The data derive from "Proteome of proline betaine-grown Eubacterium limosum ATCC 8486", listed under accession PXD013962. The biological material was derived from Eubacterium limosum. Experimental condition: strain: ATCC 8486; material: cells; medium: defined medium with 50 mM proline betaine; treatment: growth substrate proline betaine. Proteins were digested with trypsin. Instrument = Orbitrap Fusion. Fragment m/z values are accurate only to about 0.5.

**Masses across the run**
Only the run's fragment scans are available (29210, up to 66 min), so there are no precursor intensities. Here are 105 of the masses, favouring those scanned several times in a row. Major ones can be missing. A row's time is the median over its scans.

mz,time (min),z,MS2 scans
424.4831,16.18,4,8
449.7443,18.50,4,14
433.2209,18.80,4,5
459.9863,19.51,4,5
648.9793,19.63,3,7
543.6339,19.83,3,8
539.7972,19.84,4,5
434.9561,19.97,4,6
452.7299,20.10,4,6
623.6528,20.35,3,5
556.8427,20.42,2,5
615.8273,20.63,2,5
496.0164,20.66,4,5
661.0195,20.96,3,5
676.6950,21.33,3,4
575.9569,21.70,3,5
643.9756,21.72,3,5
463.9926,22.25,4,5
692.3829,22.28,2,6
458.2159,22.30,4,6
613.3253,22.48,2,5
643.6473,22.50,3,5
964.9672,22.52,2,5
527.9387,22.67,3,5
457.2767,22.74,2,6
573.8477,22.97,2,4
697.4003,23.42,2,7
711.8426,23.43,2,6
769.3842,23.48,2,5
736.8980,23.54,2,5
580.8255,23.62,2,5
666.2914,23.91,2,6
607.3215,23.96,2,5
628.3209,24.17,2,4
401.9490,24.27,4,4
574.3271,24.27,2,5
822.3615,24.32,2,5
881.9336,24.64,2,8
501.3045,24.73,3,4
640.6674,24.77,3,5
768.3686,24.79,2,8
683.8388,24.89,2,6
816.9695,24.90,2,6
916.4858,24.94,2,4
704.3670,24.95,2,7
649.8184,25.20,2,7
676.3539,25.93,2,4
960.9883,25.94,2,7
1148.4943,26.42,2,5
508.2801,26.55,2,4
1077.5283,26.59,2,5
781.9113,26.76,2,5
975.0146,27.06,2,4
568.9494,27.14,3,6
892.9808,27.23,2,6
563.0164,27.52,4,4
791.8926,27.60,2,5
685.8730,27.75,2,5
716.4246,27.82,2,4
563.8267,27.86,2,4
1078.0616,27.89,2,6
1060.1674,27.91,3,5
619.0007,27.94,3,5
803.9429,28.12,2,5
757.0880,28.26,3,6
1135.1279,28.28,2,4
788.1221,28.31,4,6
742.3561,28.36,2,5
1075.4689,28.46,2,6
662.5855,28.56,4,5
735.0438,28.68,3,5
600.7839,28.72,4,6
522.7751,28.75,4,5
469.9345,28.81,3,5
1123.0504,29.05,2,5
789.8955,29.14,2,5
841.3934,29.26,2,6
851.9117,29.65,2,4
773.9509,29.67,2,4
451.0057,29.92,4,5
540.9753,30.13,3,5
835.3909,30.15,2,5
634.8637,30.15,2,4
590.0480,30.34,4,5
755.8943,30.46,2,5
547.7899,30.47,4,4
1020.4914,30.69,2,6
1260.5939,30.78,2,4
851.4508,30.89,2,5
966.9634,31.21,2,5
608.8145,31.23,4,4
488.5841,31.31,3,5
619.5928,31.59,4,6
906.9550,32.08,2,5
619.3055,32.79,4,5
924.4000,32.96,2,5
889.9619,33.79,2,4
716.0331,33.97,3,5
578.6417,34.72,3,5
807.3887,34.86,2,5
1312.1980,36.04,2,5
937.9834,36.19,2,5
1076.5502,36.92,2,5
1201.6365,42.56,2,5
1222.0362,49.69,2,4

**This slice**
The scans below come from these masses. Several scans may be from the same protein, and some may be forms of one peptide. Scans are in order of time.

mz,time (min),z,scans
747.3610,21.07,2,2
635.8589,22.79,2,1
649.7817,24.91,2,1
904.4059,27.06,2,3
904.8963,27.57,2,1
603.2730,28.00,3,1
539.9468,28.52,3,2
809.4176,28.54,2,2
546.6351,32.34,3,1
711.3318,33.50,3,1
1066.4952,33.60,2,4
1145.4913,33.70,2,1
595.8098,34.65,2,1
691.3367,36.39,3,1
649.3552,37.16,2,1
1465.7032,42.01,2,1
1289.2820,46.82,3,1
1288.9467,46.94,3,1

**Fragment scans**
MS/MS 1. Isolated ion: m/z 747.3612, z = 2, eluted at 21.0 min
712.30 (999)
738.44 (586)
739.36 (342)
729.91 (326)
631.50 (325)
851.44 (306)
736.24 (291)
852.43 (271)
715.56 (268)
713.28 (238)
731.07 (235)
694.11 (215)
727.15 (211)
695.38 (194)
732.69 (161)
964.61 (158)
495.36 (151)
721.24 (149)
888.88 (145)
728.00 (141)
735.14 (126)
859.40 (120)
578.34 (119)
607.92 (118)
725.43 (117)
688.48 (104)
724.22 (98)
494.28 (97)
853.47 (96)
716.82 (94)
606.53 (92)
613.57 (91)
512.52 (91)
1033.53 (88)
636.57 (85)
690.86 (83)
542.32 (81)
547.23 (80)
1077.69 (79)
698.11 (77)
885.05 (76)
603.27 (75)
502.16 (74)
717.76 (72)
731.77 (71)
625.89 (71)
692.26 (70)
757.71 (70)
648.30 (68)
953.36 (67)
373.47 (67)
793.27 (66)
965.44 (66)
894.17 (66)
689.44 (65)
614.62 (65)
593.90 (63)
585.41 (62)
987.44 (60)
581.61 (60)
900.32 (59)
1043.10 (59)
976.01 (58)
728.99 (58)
Peptide call: SQNSLIYGHSTMR, probability 0.99
Peak annotations: 738.44 = parent-H2O^2, 631.50 = y_5, 851.44 = y_7, 964.61 = y_8, 688.48 = y_6, 494.28 = y_4, 512.52 = b_5-H2O, 1077.69 = y_9, 965.44 = y_8+i

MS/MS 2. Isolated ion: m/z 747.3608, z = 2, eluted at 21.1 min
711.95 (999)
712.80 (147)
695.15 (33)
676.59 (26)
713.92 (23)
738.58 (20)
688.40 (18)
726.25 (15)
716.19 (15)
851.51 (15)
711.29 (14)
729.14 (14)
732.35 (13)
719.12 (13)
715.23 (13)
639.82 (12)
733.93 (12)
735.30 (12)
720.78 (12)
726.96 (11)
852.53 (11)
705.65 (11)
Peptide call: SQNSLIYGHSTMR, probability 0.90
Peak annotations: 738.58 = parent-H2O^2

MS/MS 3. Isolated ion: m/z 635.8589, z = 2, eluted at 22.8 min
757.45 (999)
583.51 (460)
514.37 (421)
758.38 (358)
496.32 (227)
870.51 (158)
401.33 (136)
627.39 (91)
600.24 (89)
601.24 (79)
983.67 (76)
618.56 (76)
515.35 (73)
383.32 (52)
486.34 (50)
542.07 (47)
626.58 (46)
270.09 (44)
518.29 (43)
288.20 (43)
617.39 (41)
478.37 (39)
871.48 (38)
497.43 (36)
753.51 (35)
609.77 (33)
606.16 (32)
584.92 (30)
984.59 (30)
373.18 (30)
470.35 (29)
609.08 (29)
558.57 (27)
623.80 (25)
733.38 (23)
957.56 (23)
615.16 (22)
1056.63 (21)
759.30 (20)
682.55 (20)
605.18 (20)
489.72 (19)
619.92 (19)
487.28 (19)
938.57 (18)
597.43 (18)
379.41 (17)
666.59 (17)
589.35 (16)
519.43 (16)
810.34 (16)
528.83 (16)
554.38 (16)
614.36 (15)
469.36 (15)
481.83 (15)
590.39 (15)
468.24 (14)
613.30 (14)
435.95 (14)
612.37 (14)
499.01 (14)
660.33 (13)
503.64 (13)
Peptide call: TSVIIPAAGQGTR, probability 0.99
Peak annotations: 757.45 = y_8, 514.37 = b_5, 758.38 = y_8+i, 496.32 = b_5-H2O, 870.51 = y_9, 401.33 = b_4, 983.67 = y_10, 515.35 = b_5+i, 383.32 = b_4-H2O, 486.34 = a_5, 518.29 = y_5, 288.20 = b_3, 871.48 = y_9+i, 497.43 = b_5-H2O+i, 753.51 = b_8, 984.59 = y_10+i, 519.43 = y_5+i

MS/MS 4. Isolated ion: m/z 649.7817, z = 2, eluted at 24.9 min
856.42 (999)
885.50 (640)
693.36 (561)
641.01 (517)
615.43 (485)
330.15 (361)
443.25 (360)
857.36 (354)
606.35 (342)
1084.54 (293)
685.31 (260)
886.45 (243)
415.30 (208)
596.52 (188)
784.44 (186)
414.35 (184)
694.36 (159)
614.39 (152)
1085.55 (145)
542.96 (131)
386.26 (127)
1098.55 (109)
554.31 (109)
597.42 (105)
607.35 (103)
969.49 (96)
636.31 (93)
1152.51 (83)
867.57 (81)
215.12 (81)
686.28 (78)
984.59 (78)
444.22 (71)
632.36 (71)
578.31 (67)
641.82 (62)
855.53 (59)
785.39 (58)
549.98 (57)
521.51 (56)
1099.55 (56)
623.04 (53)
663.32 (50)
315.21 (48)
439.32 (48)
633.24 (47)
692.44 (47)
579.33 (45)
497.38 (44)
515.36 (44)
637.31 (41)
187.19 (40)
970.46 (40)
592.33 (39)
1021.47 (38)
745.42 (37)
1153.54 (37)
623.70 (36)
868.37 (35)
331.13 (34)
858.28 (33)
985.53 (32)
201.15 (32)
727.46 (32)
Peptide call: DVDIYGN[Deamidated]NEMK, probability 0.75; or DVDIYGNN[Deamidated]EMK, probability 0.20
Localization is not certain.
Peak annotations under the best match: 856.42 = y_7, 693.36 = y_6, 641.01 = parent-H2O^2, 330.15 = b_3, 443.25 = b_4, 857.36 = y_7+i, 606.35 = b_5, 1084.54 = y_9, 415.30 = a_4, 694.36 = y_6+i, 1085.55 = y_9+i, 542.96 = y_9^2, 607.35 = b_5+i, 969.49 = y_8, 636.31 = y_5, 1152.51 = b_10, 215.12 = b_2, 444.22 = b_4+i, 578.31 = a_5, 663.32 = b_6, 637.31 = y_5+i, 187.19 = a_2, 970.46 = y_8+i, 592.33 = y_10^2, 1021.47 = b_9, 1153.54 = b_10+i

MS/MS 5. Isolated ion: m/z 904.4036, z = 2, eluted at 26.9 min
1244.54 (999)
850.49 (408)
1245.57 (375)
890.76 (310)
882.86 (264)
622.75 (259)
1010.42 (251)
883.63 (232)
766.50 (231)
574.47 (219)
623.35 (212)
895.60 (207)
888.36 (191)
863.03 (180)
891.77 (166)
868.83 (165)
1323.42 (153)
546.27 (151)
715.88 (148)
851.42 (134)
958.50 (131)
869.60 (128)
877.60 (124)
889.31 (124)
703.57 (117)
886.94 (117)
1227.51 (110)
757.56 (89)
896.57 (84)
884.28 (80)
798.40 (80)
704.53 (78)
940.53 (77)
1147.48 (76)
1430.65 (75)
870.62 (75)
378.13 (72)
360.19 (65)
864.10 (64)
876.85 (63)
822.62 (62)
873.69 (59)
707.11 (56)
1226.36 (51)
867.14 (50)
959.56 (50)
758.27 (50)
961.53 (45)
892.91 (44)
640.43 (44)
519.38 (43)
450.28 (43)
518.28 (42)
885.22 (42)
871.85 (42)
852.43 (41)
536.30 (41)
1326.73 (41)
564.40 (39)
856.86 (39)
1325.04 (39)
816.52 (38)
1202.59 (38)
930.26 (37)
Peptide call: LYTWPHC[Carbamidomethyl]PFC[Carbamidomethyl]NNAK, probability 0.99
Peak annotations: 1244.54 = y_10, 850.49 = y_7, 1245.57 = y_10+i, 622.75 = y_10^2, 1010.42 = y_8, 766.50 = y_12^2, 574.47 = y_9^2, 895.60 = parent-H2O^2, 546.27 = b_4-H2O, 715.88 = y_11^2, 851.42 = y_7+i, 958.50 = b_7, 1227.51 = y_10-NH3, 757.56 = y_12-H2O^2, 798.40 = b_6, 940.53 = b_7-H2O, 1147.48 = y_9, 1430.65 = y_11, 378.13 = b_3, 360.19 = b_3-H2O, 959.56 = b_7+i, 536.30 = a_4, 564.40 = b_4, 1202.59 = b_9

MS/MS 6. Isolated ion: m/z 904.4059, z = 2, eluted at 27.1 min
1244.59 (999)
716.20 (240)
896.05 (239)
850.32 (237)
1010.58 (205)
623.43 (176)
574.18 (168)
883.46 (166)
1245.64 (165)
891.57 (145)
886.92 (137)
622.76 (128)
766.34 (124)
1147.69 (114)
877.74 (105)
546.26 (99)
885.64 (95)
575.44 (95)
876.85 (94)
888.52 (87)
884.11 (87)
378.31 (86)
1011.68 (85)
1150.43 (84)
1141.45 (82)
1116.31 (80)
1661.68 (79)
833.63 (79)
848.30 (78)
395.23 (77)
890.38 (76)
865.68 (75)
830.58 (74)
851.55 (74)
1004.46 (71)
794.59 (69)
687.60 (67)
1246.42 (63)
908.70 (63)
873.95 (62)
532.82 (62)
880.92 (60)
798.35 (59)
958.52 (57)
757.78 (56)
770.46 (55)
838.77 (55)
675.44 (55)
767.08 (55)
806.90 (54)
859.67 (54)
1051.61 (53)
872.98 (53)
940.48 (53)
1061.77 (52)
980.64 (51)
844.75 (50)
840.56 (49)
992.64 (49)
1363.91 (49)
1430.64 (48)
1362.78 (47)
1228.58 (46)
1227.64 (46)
The same precursor as scan 5 and at about the same time. Recurring here: that scan's y_8, y_9, y_9^2, y_10, y_10^2, y_11, y_11^2 and y_12^2.
Peptide call: LYTWPHC[Carbamidomethyl]PFC[Carbamidomethyl]NNAK, probability 0.99
Peak annotations: 1244.59 = y_10, 716.20 = y_11^2, 850.32 = y_7, 1010.58 = y_8, 574.18 = y_9^2, 1245.64 = y_10+i, 622.76 = y_10^2, 766.34 = y_12^2, 1147.69 = y_9, 546.26 = b_4-H2O, 378.31 = b_3, 1011.68 = y_8+i, 1661.68 = b_13, 798.35 = b_6, 958.52 = b_7, 770.46 = a_6, 940.48 = b_7-H2O, 1363.91 = b_10+i, 1430.64 = y_11, 1362.78 = b_10, 1227.64 = y_10-NH3

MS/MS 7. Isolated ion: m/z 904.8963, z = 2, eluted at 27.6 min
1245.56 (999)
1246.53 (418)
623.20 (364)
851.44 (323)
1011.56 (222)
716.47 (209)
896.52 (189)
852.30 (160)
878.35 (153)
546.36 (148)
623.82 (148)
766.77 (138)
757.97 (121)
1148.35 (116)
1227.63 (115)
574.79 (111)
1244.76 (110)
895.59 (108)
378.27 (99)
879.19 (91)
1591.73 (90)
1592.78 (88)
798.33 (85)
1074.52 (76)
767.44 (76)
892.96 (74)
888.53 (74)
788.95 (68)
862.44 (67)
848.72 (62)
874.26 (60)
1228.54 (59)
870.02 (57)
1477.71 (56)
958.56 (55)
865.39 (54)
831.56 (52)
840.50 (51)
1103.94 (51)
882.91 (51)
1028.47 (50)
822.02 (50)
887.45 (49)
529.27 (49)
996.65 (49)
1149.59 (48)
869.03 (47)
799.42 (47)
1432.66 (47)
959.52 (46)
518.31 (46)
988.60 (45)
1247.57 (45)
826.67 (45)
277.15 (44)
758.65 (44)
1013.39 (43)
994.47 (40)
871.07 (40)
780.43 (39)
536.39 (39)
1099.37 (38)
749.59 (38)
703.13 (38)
Against scan 6, the neutral mass is about 0.98 Da heavier. Shared peaks include scan 6's b_3, b_6, b_7, y_10^2, y_11^2 and y_12^2.
Peptide call: LYTWPHC[Carbamidomethyl]PFC[Carbamidomethyl]N[Deamidated]NAK, probability 0.75; or LYTWPHC[Carbamidomethyl]PFC[Carbamidomethyl]NN[Deamidated]AK, probability 0.20
Localization is not certain.
Peak annotations under the best match: 1245.56 = y_10, 1246.53 = y_10+i, 623.20 = y_10^2, 851.44 = y_7, 1011.56 = y_8, 716.47 = y_11^2, 852.30 = y_7+i, 546.36 = b_4-H2O, 766.77 = y_12^2, 757.97 = y_12-H2O^2, 1148.35 = y_9, 574.79 = y_9^2, 378.27 = b_3, 1591.73 = b_12, 1592.78 = b_12+i, 798.33 = b_6, 1477.71 = b_11, 958.56 = b_7, 799.42 = b_6+i, 277.15 = b_2, 994.47 = y_8-NH3, 780.43 = b_6-H2O, 536.39 = a_4

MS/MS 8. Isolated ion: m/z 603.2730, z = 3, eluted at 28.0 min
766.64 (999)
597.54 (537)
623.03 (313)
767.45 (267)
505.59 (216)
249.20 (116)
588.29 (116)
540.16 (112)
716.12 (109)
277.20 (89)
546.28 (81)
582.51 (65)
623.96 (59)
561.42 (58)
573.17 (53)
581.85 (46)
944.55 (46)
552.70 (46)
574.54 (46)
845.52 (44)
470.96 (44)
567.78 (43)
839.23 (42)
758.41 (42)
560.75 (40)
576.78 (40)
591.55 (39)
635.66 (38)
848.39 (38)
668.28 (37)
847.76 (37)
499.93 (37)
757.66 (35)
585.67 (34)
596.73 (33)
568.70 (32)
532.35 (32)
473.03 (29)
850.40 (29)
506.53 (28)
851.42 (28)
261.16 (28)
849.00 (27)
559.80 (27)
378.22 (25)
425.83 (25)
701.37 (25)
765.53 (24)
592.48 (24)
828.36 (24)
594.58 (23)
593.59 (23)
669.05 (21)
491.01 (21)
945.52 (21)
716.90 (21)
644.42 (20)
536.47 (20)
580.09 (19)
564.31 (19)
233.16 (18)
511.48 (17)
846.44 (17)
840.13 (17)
Same neutral mass as scan 6, in a different charge state. Recurring here: that scan's b_3, y_7, y_10^2, y_11^2 and y_12^2.
Peptide call: LYTWPHC[Carbamidomethyl]PFC[Carbamidomethyl]NNAK, probability 0.99
Peak annotations: 766.64 = y_12^2, 597.54 = parent-H2O^3, 623.03 = y_10^2, 505.59 = y_8^2 or y_12-H2O^3, 249.20 = a_2, 588.29 = y_5-H2O, 716.12 = y_11^2, 277.20 = b_2, 546.28 = b_4-H2O, 850.40 = y_7, 378.22 = b_3, 425.83 = y_7^2, 564.31 = b_4

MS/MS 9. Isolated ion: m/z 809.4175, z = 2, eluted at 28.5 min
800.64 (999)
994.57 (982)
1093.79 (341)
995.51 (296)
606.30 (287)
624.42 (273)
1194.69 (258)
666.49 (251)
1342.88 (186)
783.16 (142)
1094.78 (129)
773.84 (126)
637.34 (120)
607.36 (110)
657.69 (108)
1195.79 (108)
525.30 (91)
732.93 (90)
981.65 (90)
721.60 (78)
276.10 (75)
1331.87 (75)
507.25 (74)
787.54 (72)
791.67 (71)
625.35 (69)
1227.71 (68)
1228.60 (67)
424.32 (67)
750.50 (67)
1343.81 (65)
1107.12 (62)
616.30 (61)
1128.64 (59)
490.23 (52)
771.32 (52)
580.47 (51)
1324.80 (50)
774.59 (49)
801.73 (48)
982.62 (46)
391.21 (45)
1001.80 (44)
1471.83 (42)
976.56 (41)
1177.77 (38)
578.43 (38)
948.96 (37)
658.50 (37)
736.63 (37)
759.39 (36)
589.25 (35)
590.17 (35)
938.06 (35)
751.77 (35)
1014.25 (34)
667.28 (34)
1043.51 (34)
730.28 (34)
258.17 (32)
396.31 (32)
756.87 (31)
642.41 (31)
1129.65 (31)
Peptide call: TGQHTVPFIFVDEK, probability 0.99
Peak annotations: 800.64 = parent-H2O^2, 994.57 = y_8, 1093.79 = y_9, 995.51 = y_8+i, 606.30 = b_6-H2O, 624.42 = b_6, 1194.69 = y_10, 666.49 = y_11^2, 1342.88 = b_12, 1094.78 = y_9+i, 637.34 = y_5, 657.69 = y_11-H2O^2, 1195.79 = y_10+i, 525.30 = b_5, 981.65 = b_9, 276.10 = y_2, 1331.87 = y_11, 507.25 = b_5-H2O, 625.35 = b_6+i, 1227.71 = b_11, 424.32 = b_4, 750.50 = y_6, 1343.81 = b_12+i, 1128.64 = b_10, 490.23 = y_4, 1324.80 = b_12-H2O, 982.62 = b_9+i, 391.21 = y_3, 1471.83 = b_13, 976.56 = y_8-H2O, 1177.77 = y_10-NH3, 258.17 = y_2-H2O, 396.31 = a_4, 1129.65 = b_10+i

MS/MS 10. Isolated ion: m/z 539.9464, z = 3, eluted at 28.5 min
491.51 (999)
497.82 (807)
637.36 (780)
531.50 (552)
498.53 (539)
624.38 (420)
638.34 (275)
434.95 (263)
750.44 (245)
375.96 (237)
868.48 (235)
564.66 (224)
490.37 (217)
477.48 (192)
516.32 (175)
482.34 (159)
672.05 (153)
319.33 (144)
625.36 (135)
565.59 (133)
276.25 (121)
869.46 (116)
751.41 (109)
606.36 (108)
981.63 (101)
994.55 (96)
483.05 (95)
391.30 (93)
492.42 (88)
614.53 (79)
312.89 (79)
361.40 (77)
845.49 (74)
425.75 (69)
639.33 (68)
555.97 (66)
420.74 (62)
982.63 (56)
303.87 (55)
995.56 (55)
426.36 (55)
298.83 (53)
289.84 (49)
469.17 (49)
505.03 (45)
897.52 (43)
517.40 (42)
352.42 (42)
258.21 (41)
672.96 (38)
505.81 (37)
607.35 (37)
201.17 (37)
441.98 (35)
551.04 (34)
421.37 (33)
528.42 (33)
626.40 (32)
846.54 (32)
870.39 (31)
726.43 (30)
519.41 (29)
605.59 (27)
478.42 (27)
Same neutral mass as scan 9, at another charge and at about the same time. Shared peaks include that scan's b_6, b_9, y_2, y_3, y_4, y_5, y_6 and y_8.
Peptide call: TGQHTVPFIFVDEK, probability 0.99
Peak annotations: 491.51 = b_9^2, 497.82 = y_8^2, 637.36 = y_5, 624.38 = b_6, 638.34 = y_5+i, 434.95 = b_8^2, 750.44 = y_6, 375.96 = y_6^2, 868.48 = b_8, 564.66 = b_10^2, 490.37 = y_4, 482.34 = b_9-H2O^2, 672.05 = b_12^2, 319.33 = y_5^2, 625.36 = b_6+i, 276.25 = y_2, 869.46 = b_8+i, 751.41 = y_6+i, 606.36 = b_6-H2O, 981.63 = b_9, 994.55 = y_8, 391.30 = y_3, 614.53 = b_11^2, 361.40 = b_7^2, 982.63 = b_9+i, 995.56 = y_8+i, 897.52 = y_7, 258.21 = y_2-H2O

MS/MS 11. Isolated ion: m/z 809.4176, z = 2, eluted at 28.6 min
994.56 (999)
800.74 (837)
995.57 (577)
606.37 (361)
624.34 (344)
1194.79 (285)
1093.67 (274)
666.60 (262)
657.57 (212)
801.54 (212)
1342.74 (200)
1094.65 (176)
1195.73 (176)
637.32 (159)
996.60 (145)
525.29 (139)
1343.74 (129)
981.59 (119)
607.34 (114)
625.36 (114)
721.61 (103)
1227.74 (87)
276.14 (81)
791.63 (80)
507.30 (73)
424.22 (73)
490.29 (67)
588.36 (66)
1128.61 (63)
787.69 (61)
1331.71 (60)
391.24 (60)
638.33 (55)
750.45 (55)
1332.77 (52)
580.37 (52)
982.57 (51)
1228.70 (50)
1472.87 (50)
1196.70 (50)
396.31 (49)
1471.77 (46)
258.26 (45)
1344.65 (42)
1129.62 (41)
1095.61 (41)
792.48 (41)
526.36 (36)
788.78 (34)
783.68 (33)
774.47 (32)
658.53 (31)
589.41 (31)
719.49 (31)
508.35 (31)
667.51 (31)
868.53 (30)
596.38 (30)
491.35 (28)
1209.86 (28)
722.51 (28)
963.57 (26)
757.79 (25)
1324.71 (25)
Same precursor as scan 9 and at about the same time. Recurring here: that scan's y_4, y_5, y_6, y_8, y_9, y_10, y_11 and y_11^2.
Peptide call: TGQHTVPFIFVDEK, probability 0.99
Peak annotations: 994.56 = y_8, 800.74 = parent-H2O^2, 995.57 = y_8+i, 606.37 = b_6-H2O, 624.34 = b_6, 1194.79 = y_10, 1093.67 = y_9, 666.60 = y_11^2, 657.57 = y_11-H2O^2, 1342.74 = b_12, 1094.65 = y_9+i, 1195.73 = y_10+i, 637.32 = y_5, 525.29 = b_5, 1343.74 = b_12+i, 981.59 = b_9, 625.36 = b_6+i, 721.61 = y_12-H2O^2 or b_7, 1227.74 = b_11, 276.14 = y_2, 507.30 = b_5-H2O, 424.22 = b_4, 490.29 = y_4, 1128.61 = b_10, 1331.71 = y_11, 391.24 = y_3, 638.33 = y_5+i, 750.45 = y_6, 1332.77 = y_11+i, 982.57 = b_9+i, 1228.70 = b_11+i, 1472.87 = b_13+i, 396.31 = a_4, 1471.77 = b_13, 258.26 = y_2-H2O, 1129.62 = b_10+i, 526.36 = b_5+i, 868.53 = b_8, 596.38 = a_6, 491.35 = y_4+i, 963.57 = b_9-H2O, 1324.71 = b_12-H2O

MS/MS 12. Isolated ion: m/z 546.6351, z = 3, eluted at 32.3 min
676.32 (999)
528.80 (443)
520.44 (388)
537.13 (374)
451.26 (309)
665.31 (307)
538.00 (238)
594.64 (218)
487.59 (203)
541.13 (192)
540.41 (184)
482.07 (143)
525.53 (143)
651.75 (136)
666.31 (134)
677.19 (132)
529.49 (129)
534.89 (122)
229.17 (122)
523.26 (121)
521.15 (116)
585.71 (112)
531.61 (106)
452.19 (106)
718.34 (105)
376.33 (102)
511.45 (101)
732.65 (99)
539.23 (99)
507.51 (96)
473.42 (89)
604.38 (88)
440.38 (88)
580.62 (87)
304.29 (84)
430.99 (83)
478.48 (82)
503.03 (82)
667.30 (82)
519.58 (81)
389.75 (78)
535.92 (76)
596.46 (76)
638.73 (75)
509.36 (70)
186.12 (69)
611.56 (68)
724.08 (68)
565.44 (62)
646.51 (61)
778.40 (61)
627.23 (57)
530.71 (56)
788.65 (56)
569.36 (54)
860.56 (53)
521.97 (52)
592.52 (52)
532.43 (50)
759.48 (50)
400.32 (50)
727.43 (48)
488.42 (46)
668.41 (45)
Peptide call: GKPILSYTLDVFER, probability 0.99
Peak annotations: 451.26 = y_3, 665.31 = y_5, 594.64 = b_11^2, 487.59 = b_9^2, 666.31 = y_5+i, 452.19 = y_3+i, 732.65 = b_13^2, 440.38 = y_7^2, 304.29 = y_2, 430.99 = b_8^2, 478.48 = b_9-H2O^2, 389.75 = y_6^2, 596.46 = b_6, 509.36 = b_5, 186.12 = b_2, 565.44 = y_9^2, 778.40 = y_6, 860.56 = b_8, 759.48 = b_7

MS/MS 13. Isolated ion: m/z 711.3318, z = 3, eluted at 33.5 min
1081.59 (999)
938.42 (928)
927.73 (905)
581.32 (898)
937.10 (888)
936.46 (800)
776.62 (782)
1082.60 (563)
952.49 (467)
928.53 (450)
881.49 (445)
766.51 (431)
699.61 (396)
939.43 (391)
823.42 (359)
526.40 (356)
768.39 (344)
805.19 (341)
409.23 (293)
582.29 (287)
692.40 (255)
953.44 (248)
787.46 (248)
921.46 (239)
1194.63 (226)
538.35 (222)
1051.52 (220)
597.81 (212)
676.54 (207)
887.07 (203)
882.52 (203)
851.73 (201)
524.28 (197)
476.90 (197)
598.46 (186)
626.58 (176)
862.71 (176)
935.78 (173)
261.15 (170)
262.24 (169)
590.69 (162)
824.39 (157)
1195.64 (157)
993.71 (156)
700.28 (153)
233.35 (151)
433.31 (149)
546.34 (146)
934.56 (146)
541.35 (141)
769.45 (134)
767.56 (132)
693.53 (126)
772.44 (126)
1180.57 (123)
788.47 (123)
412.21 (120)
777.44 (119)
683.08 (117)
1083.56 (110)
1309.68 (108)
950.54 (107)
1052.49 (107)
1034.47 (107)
Peptide call: FIGGYTELAELDNQGDFDK, probability 0.99
Peak annotations: 1081.59 = b_10, 938.42 = y_8, 581.32 = y_5, 776.62 = b_14^2, 1082.60 = b_10+i, 952.49 = b_9, 881.49 = b_8, 939.43 = y_8+i, 823.42 = y_7, 526.40 = y_9^2, 768.39 = b_7, 805.19 = b_15^2, 409.23 = y_3, 582.29 = y_5+i, 953.44 = b_9+i, 1194.63 = b_11, 538.35 = b_5, 1051.52 = y_9, 597.81 = b_11^2, 882.52 = b_8+i, 524.28 = y_4, 476.90 = b_9^2, 626.58 = y_11^2, 862.71 = b_16^2, 261.15 = b_2, 590.69 = y_10^2, 824.39 = y_7+i, 1195.64 = b_11+i, 993.71 = b_18^2, 541.35 = b_10^2, 769.45 = b_7+i, 1180.57 = y_10, 412.21 = y_7^2, 683.08 = y_12^2, 1309.68 = b_12, 1052.49 = y_9+i, 1034.47 = y_9-NH3

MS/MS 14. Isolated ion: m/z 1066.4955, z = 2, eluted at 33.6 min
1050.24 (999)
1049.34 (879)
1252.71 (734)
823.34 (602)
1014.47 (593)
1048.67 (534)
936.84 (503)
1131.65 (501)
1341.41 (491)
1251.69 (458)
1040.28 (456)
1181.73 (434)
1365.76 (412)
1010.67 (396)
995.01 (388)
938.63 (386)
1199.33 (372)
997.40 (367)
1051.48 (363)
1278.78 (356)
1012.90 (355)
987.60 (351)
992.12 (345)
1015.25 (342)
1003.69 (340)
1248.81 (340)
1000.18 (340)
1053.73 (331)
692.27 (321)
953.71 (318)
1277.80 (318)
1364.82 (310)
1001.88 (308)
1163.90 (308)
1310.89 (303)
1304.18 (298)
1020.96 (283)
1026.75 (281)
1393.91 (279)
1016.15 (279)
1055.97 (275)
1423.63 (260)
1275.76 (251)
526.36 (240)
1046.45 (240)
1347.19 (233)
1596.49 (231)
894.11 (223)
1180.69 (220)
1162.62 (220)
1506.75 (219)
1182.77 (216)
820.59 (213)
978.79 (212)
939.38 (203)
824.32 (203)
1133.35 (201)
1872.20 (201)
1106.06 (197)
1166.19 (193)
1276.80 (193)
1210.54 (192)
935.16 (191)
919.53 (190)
Same neutral mass as scan 13, in a different charge state and at about the same time. The peaks in common include that scan's y_7, y_8, y_9^2 and y_10.
Peptide call: FIGGYTELAELDNQGDFDK, probability 0.90
Peak annotations: 823.34 = y_7, 936.84 = y_17^2, 1251.69 = y_11, 938.63 = y_8, 1364.82 = y_12, 1423.63 = b_13, 526.36 = y_9^2, 1180.69 = y_10, 1162.62 = y_10-H2O, 824.32 = y_7+i

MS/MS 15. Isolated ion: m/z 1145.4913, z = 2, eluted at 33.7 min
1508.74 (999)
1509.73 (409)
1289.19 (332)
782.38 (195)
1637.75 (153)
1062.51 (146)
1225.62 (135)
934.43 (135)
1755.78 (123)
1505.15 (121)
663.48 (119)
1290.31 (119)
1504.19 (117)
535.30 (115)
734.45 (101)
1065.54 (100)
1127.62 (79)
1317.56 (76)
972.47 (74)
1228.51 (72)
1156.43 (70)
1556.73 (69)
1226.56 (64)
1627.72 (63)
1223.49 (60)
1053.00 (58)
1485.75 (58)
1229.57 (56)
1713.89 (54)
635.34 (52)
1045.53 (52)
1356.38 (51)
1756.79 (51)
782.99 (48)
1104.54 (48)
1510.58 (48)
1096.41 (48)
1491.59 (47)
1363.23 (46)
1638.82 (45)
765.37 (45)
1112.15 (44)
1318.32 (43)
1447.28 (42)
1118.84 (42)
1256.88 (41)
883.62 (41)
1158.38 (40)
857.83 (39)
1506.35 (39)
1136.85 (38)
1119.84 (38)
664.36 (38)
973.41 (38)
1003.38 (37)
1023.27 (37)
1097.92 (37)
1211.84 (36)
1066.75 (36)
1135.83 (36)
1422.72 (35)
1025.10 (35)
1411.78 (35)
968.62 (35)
Peptide call: FFDDQEPWYQEAAGAC[Carbamidomethyl]LDK, probability 0.99
Peak annotations: 1508.74 = y_13, 1509.73 = y_13+i, 782.38 = b_6, 1637.75 = y_14, 1062.51 = y_10, 1225.62 = y_11, 934.43 = y_9, 1755.78 = b_15, 663.48 = y_6, 535.30 = y_4, 734.45 = y_7, 1065.54 = b_8, 1228.51 = b_9, 1556.73 = b_12, 1226.56 = y_11+i, 1627.72 = b_13, 1485.75 = b_11, 1229.57 = b_9+i, 635.34 = b_5-H2O, 1045.53 = y_10-NH3, 1756.79 = b_15+i, 1638.82 = y_14+i, 765.37 = b_6-NH3, 883.62 = y_15^2, 664.36 = y_6+i, 1411.78 = y_12

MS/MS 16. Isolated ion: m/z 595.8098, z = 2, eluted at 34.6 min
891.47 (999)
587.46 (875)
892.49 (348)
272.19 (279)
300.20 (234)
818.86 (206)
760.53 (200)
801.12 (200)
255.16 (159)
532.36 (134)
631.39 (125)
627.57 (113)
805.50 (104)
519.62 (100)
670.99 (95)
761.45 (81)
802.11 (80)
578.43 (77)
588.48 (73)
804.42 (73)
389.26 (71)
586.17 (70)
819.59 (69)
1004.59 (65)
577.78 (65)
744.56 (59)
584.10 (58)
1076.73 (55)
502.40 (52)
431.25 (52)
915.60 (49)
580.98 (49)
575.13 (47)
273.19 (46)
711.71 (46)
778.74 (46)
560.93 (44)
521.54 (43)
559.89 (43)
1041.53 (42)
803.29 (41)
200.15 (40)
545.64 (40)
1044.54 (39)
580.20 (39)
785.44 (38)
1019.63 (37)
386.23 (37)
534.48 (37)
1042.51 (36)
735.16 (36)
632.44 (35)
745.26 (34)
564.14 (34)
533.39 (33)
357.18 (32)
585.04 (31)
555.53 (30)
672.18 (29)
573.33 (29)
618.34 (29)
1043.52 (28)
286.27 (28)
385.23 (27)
Peptide call: WLMEEILEK, probability 0.99
Peak annotations: 891.47 = y_7, 892.49 = y_7+i, 272.19 = a_2, 300.20 = b_2, 760.53 = y_6, 532.36 = a_4, 631.39 = y_5, 761.45 = y_6+i, 389.26 = y_3, 1004.59 = y_8, 502.40 = y_4, 431.25 = b_3, 915.60 = b_7, 1044.54 = b_8, 632.44 = y_5+i

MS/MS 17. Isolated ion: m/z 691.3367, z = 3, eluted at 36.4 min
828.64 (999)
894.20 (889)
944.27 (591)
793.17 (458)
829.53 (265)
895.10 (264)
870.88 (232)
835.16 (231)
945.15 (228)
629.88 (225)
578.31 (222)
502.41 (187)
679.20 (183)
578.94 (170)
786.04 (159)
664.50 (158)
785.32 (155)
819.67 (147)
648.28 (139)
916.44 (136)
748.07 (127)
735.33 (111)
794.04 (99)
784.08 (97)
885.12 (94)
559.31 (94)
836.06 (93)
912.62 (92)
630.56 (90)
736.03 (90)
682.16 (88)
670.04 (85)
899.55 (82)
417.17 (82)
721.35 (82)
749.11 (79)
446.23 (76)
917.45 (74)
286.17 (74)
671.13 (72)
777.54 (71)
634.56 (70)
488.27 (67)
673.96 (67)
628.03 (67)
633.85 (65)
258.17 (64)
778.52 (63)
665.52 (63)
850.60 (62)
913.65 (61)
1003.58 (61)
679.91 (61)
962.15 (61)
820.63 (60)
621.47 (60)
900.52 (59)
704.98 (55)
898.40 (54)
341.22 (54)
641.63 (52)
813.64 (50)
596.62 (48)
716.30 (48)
Peptide call: N[Deamidated]GLMADIDHTPEIFEAGIK, probability 0.95
Peak annotations: 828.64 = y_15^2, 894.20 = y_16^2, 793.17 = y_14^2, 502.41 = y_9^2, 679.20 = y_12^2, 664.50 = y_6, 648.28 = b_12^2, 735.33 = y_13^2, 784.08 = y_14-H2O^2, 885.12 = y_16-H2O^2, 417.17 = b_4, 286.17 = b_3, 777.54 = y_7, 488.27 = b_5, 258.17 = a_3, 665.52 = y_6+i, 1003.58 = y_9, 621.47 = y_11^2, 704.98 = b_13^2, 716.30 = b_7

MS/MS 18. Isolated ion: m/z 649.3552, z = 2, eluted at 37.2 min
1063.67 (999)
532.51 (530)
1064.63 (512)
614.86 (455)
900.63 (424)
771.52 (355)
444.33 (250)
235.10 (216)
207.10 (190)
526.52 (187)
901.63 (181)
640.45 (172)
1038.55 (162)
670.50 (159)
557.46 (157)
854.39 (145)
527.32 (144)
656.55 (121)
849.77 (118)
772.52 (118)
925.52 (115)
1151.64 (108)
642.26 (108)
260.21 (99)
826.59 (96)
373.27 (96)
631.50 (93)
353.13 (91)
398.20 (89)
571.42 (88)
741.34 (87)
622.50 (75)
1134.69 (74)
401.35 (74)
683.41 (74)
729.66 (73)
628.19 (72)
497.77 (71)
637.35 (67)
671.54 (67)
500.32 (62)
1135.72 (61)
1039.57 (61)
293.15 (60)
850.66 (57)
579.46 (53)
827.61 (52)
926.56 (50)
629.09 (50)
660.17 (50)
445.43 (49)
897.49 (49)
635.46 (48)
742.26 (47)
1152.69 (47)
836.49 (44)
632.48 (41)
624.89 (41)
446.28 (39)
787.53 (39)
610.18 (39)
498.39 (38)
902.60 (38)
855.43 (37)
Peptide call: YAYEDVLALLK, probability 0.99
Peak annotations: 1063.67 = y_9, 532.51 = y_9^2, 1064.63 = y_9+i, 900.63 = y_8, 771.52 = y_7, 444.33 = y_4, 235.10 = b_2, 207.10 = a_2, 901.63 = y_8+i, 640.45 = parent-H2O^2, 1038.55 = b_9, 557.46 = y_5, 854.39 = b_7, 656.55 = y_6, 772.52 = y_7+i, 925.52 = b_8, 1151.64 = b_10, 642.26 = b_5, 260.21 = y_2, 373.27 = y_3, 398.20 = b_3, 741.34 = b_6, 1134.69 = y_10, 1135.72 = y_10+i, 1039.57 = b_9+i, 926.56 = b_8+i, 445.43 = y_4+i, 897.49 = a_8, 742.26 = b_6+i, 1152.69 = b_10+i, 836.49 = b_7-H2O, 855.43 = b_7+i

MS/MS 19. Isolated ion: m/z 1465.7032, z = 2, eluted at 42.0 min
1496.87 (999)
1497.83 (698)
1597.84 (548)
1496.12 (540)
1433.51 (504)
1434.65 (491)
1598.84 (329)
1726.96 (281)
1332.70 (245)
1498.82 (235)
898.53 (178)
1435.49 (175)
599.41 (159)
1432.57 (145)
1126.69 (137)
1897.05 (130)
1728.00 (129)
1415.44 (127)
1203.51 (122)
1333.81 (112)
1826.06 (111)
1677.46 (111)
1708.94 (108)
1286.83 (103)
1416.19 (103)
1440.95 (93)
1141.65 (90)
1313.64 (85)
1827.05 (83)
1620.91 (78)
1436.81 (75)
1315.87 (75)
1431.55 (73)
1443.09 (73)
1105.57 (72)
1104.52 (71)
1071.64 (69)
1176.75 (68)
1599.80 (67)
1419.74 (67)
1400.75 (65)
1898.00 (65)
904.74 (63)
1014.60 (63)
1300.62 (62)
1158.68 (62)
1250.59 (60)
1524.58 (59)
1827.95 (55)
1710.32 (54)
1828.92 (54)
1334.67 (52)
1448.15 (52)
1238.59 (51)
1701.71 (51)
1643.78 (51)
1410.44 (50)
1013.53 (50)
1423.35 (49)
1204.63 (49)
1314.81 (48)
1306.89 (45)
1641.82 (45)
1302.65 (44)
Peptide call: no confident match

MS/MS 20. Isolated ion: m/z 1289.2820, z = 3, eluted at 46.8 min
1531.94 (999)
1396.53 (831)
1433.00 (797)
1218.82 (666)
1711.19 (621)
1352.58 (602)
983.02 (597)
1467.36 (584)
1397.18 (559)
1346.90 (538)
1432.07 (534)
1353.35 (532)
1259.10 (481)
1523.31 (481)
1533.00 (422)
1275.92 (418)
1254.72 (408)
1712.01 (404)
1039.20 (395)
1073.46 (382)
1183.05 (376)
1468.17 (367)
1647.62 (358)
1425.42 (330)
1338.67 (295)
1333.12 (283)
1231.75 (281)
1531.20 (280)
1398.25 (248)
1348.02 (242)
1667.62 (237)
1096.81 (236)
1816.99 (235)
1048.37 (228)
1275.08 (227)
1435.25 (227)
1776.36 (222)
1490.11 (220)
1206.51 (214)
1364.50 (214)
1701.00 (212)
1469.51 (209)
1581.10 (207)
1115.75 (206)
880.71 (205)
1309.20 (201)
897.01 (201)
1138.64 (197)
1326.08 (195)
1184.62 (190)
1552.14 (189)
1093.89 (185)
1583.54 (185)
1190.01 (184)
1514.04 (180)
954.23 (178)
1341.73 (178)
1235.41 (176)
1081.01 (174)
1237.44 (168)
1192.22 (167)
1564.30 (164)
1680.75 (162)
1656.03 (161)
Peptide call: NSLEEMVQAAVQEGLTSIGFTGHAPLPYEN[Deamidated]DWTMK isolated at M+1, probability 0.80; or NSLEEMVQAAVQEGLTSIGFTGHAPLPYENDWTMK isolated at M+2, probability 0.10
A deamidated peptide is hard to tell from a heavier isotope of the unmodified one.
Peak annotations under the best match: 1531.94 = y_28^2, 1396.53 = y_25^2, 1218.82 = y_22^2, 1711.19 = y_31^2, 983.02 = y_17^2, 1346.90 = y_24^2, 1432.07 = y_26^2, 1073.46 = b_10, 1701.00 = b_16, 1184.62 = y_9, 1190.01 = y_21^2

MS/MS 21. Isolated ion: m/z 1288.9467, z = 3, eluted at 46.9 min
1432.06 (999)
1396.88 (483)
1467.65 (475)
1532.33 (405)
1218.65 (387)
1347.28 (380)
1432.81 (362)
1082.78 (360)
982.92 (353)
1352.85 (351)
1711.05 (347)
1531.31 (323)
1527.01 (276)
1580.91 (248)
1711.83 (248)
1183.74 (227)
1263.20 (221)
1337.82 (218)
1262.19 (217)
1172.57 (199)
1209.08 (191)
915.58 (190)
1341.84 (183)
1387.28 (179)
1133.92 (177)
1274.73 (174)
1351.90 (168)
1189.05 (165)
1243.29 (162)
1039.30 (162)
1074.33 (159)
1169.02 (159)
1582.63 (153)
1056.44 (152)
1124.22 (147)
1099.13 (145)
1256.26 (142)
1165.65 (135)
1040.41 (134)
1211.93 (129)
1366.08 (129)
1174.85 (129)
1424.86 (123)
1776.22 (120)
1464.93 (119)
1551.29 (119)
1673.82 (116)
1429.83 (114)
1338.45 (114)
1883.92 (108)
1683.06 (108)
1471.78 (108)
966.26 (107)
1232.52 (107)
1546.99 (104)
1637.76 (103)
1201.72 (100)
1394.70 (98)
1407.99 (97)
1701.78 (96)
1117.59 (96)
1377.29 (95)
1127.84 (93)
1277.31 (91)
Peptide call: NSLEEMVQAAVQEGLTSIGFTGHAPLPYEN[Deamidated]DWTMK, probability 0.85
Peak annotations: 1432.06 = y_26^2, 1396.88 = y_25^2, 1467.65 = y_27^2, 1218.65 = y_22^2, 1347.28 = y_24^2, 1082.78 = y_19^2, 982.92 = y_17^2, 1711.05 = y_31^2, 1172.57 = b_11, 1133.92 = y_20^2, 1056.44 = b_10-NH3, 1776.22 = y_32^2, 1429.83 = b_13, 1394.70 = y_11

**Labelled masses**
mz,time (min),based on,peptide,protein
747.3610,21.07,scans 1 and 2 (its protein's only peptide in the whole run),SQNSLIYGHSTMR,Class B sortase (A0AAC9W440) (rests on one peptide)
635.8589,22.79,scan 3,TSVIIPAAGQGTR,ispD
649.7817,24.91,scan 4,DVDIYGN[Deamidated]NEMK (site uncertain),grxC
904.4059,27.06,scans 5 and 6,LYTWPHC[Carbamidomethyl]PFC[Carbamidomethyl]NNAK,grxC
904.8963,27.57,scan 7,LYTWPHC[Carbamidomethyl]PFC[Carbamidomethyl]N[Deamidated]NAK (site uncertain),grxC
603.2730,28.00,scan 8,LYTWPHC[Carbamidomethyl]PFC[Carbamidomethyl]NNAK,grxC
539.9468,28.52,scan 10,TGQHTVPFIFVDEK,grxC
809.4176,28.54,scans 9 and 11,TGQHTVPFIFVDEK,grxC
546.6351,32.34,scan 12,GKPILSYTLDVFER,ispD
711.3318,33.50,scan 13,FIGGYTELAELDNQGDFDK,grxC
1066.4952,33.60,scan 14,FIGGYTELAELDNQGDFDK,grxC
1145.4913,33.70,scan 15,FFDDQEPWYQEAAGAC[Carbamidomethyl]LDK,Histidinol-phosphatase (A0AAC9W495)
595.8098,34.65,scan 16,WLMEEILEK,Histidinol-phosphatase (A0AAC9W495)
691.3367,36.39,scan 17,N[Deamidated]GLMADIDHTPEIFEAGIK,Histidinol-phosphatase (A0AAC9W495)
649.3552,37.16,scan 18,YAYEDVLALLK,Histidinol-phosphatase (A0AAC9W495)
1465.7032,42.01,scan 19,not assigned,-
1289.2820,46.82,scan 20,NSLEEMVQAAVQEGLTSIGFTGHAPLPYEN[Deamidated]DWTMK isolated at M+1 (uncertain),Histidinol-phosphatase (A0AAC9W495)
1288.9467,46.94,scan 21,NSLEEMVQAAVQEGLTSIGFTGHAPLPYEN[Deamidated]DWTMK,Histidinol-phosphatase (A0AAC9W495)

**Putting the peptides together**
- Scans 3 and 12: 2 peptides of 2-C-methyl-D-erythritol 4-phosphate cytidylyltransferase (ispD, A0A6N3CEH7). These scans cover residues 17-29 and 43-56 of its 245 residues.
- Scans 4, 5, 6, 7, 8, 9, 10, 11, 13 and 14: 4 peptides of Glutaredoxin (grxC, A0A6N3HK20). These scans cover residues 6-19, 31-41 and 48-80 of its 83 residues.
- Scans 15, 16, 17, 18, 20 and 21: 5 peptides of Histidinol-phosphatase (B2M23_15645, A0AAC9W495). These scans cover residues 17-51, 116-134, 179-197, 225-233 and 251-261 of its 281 residues.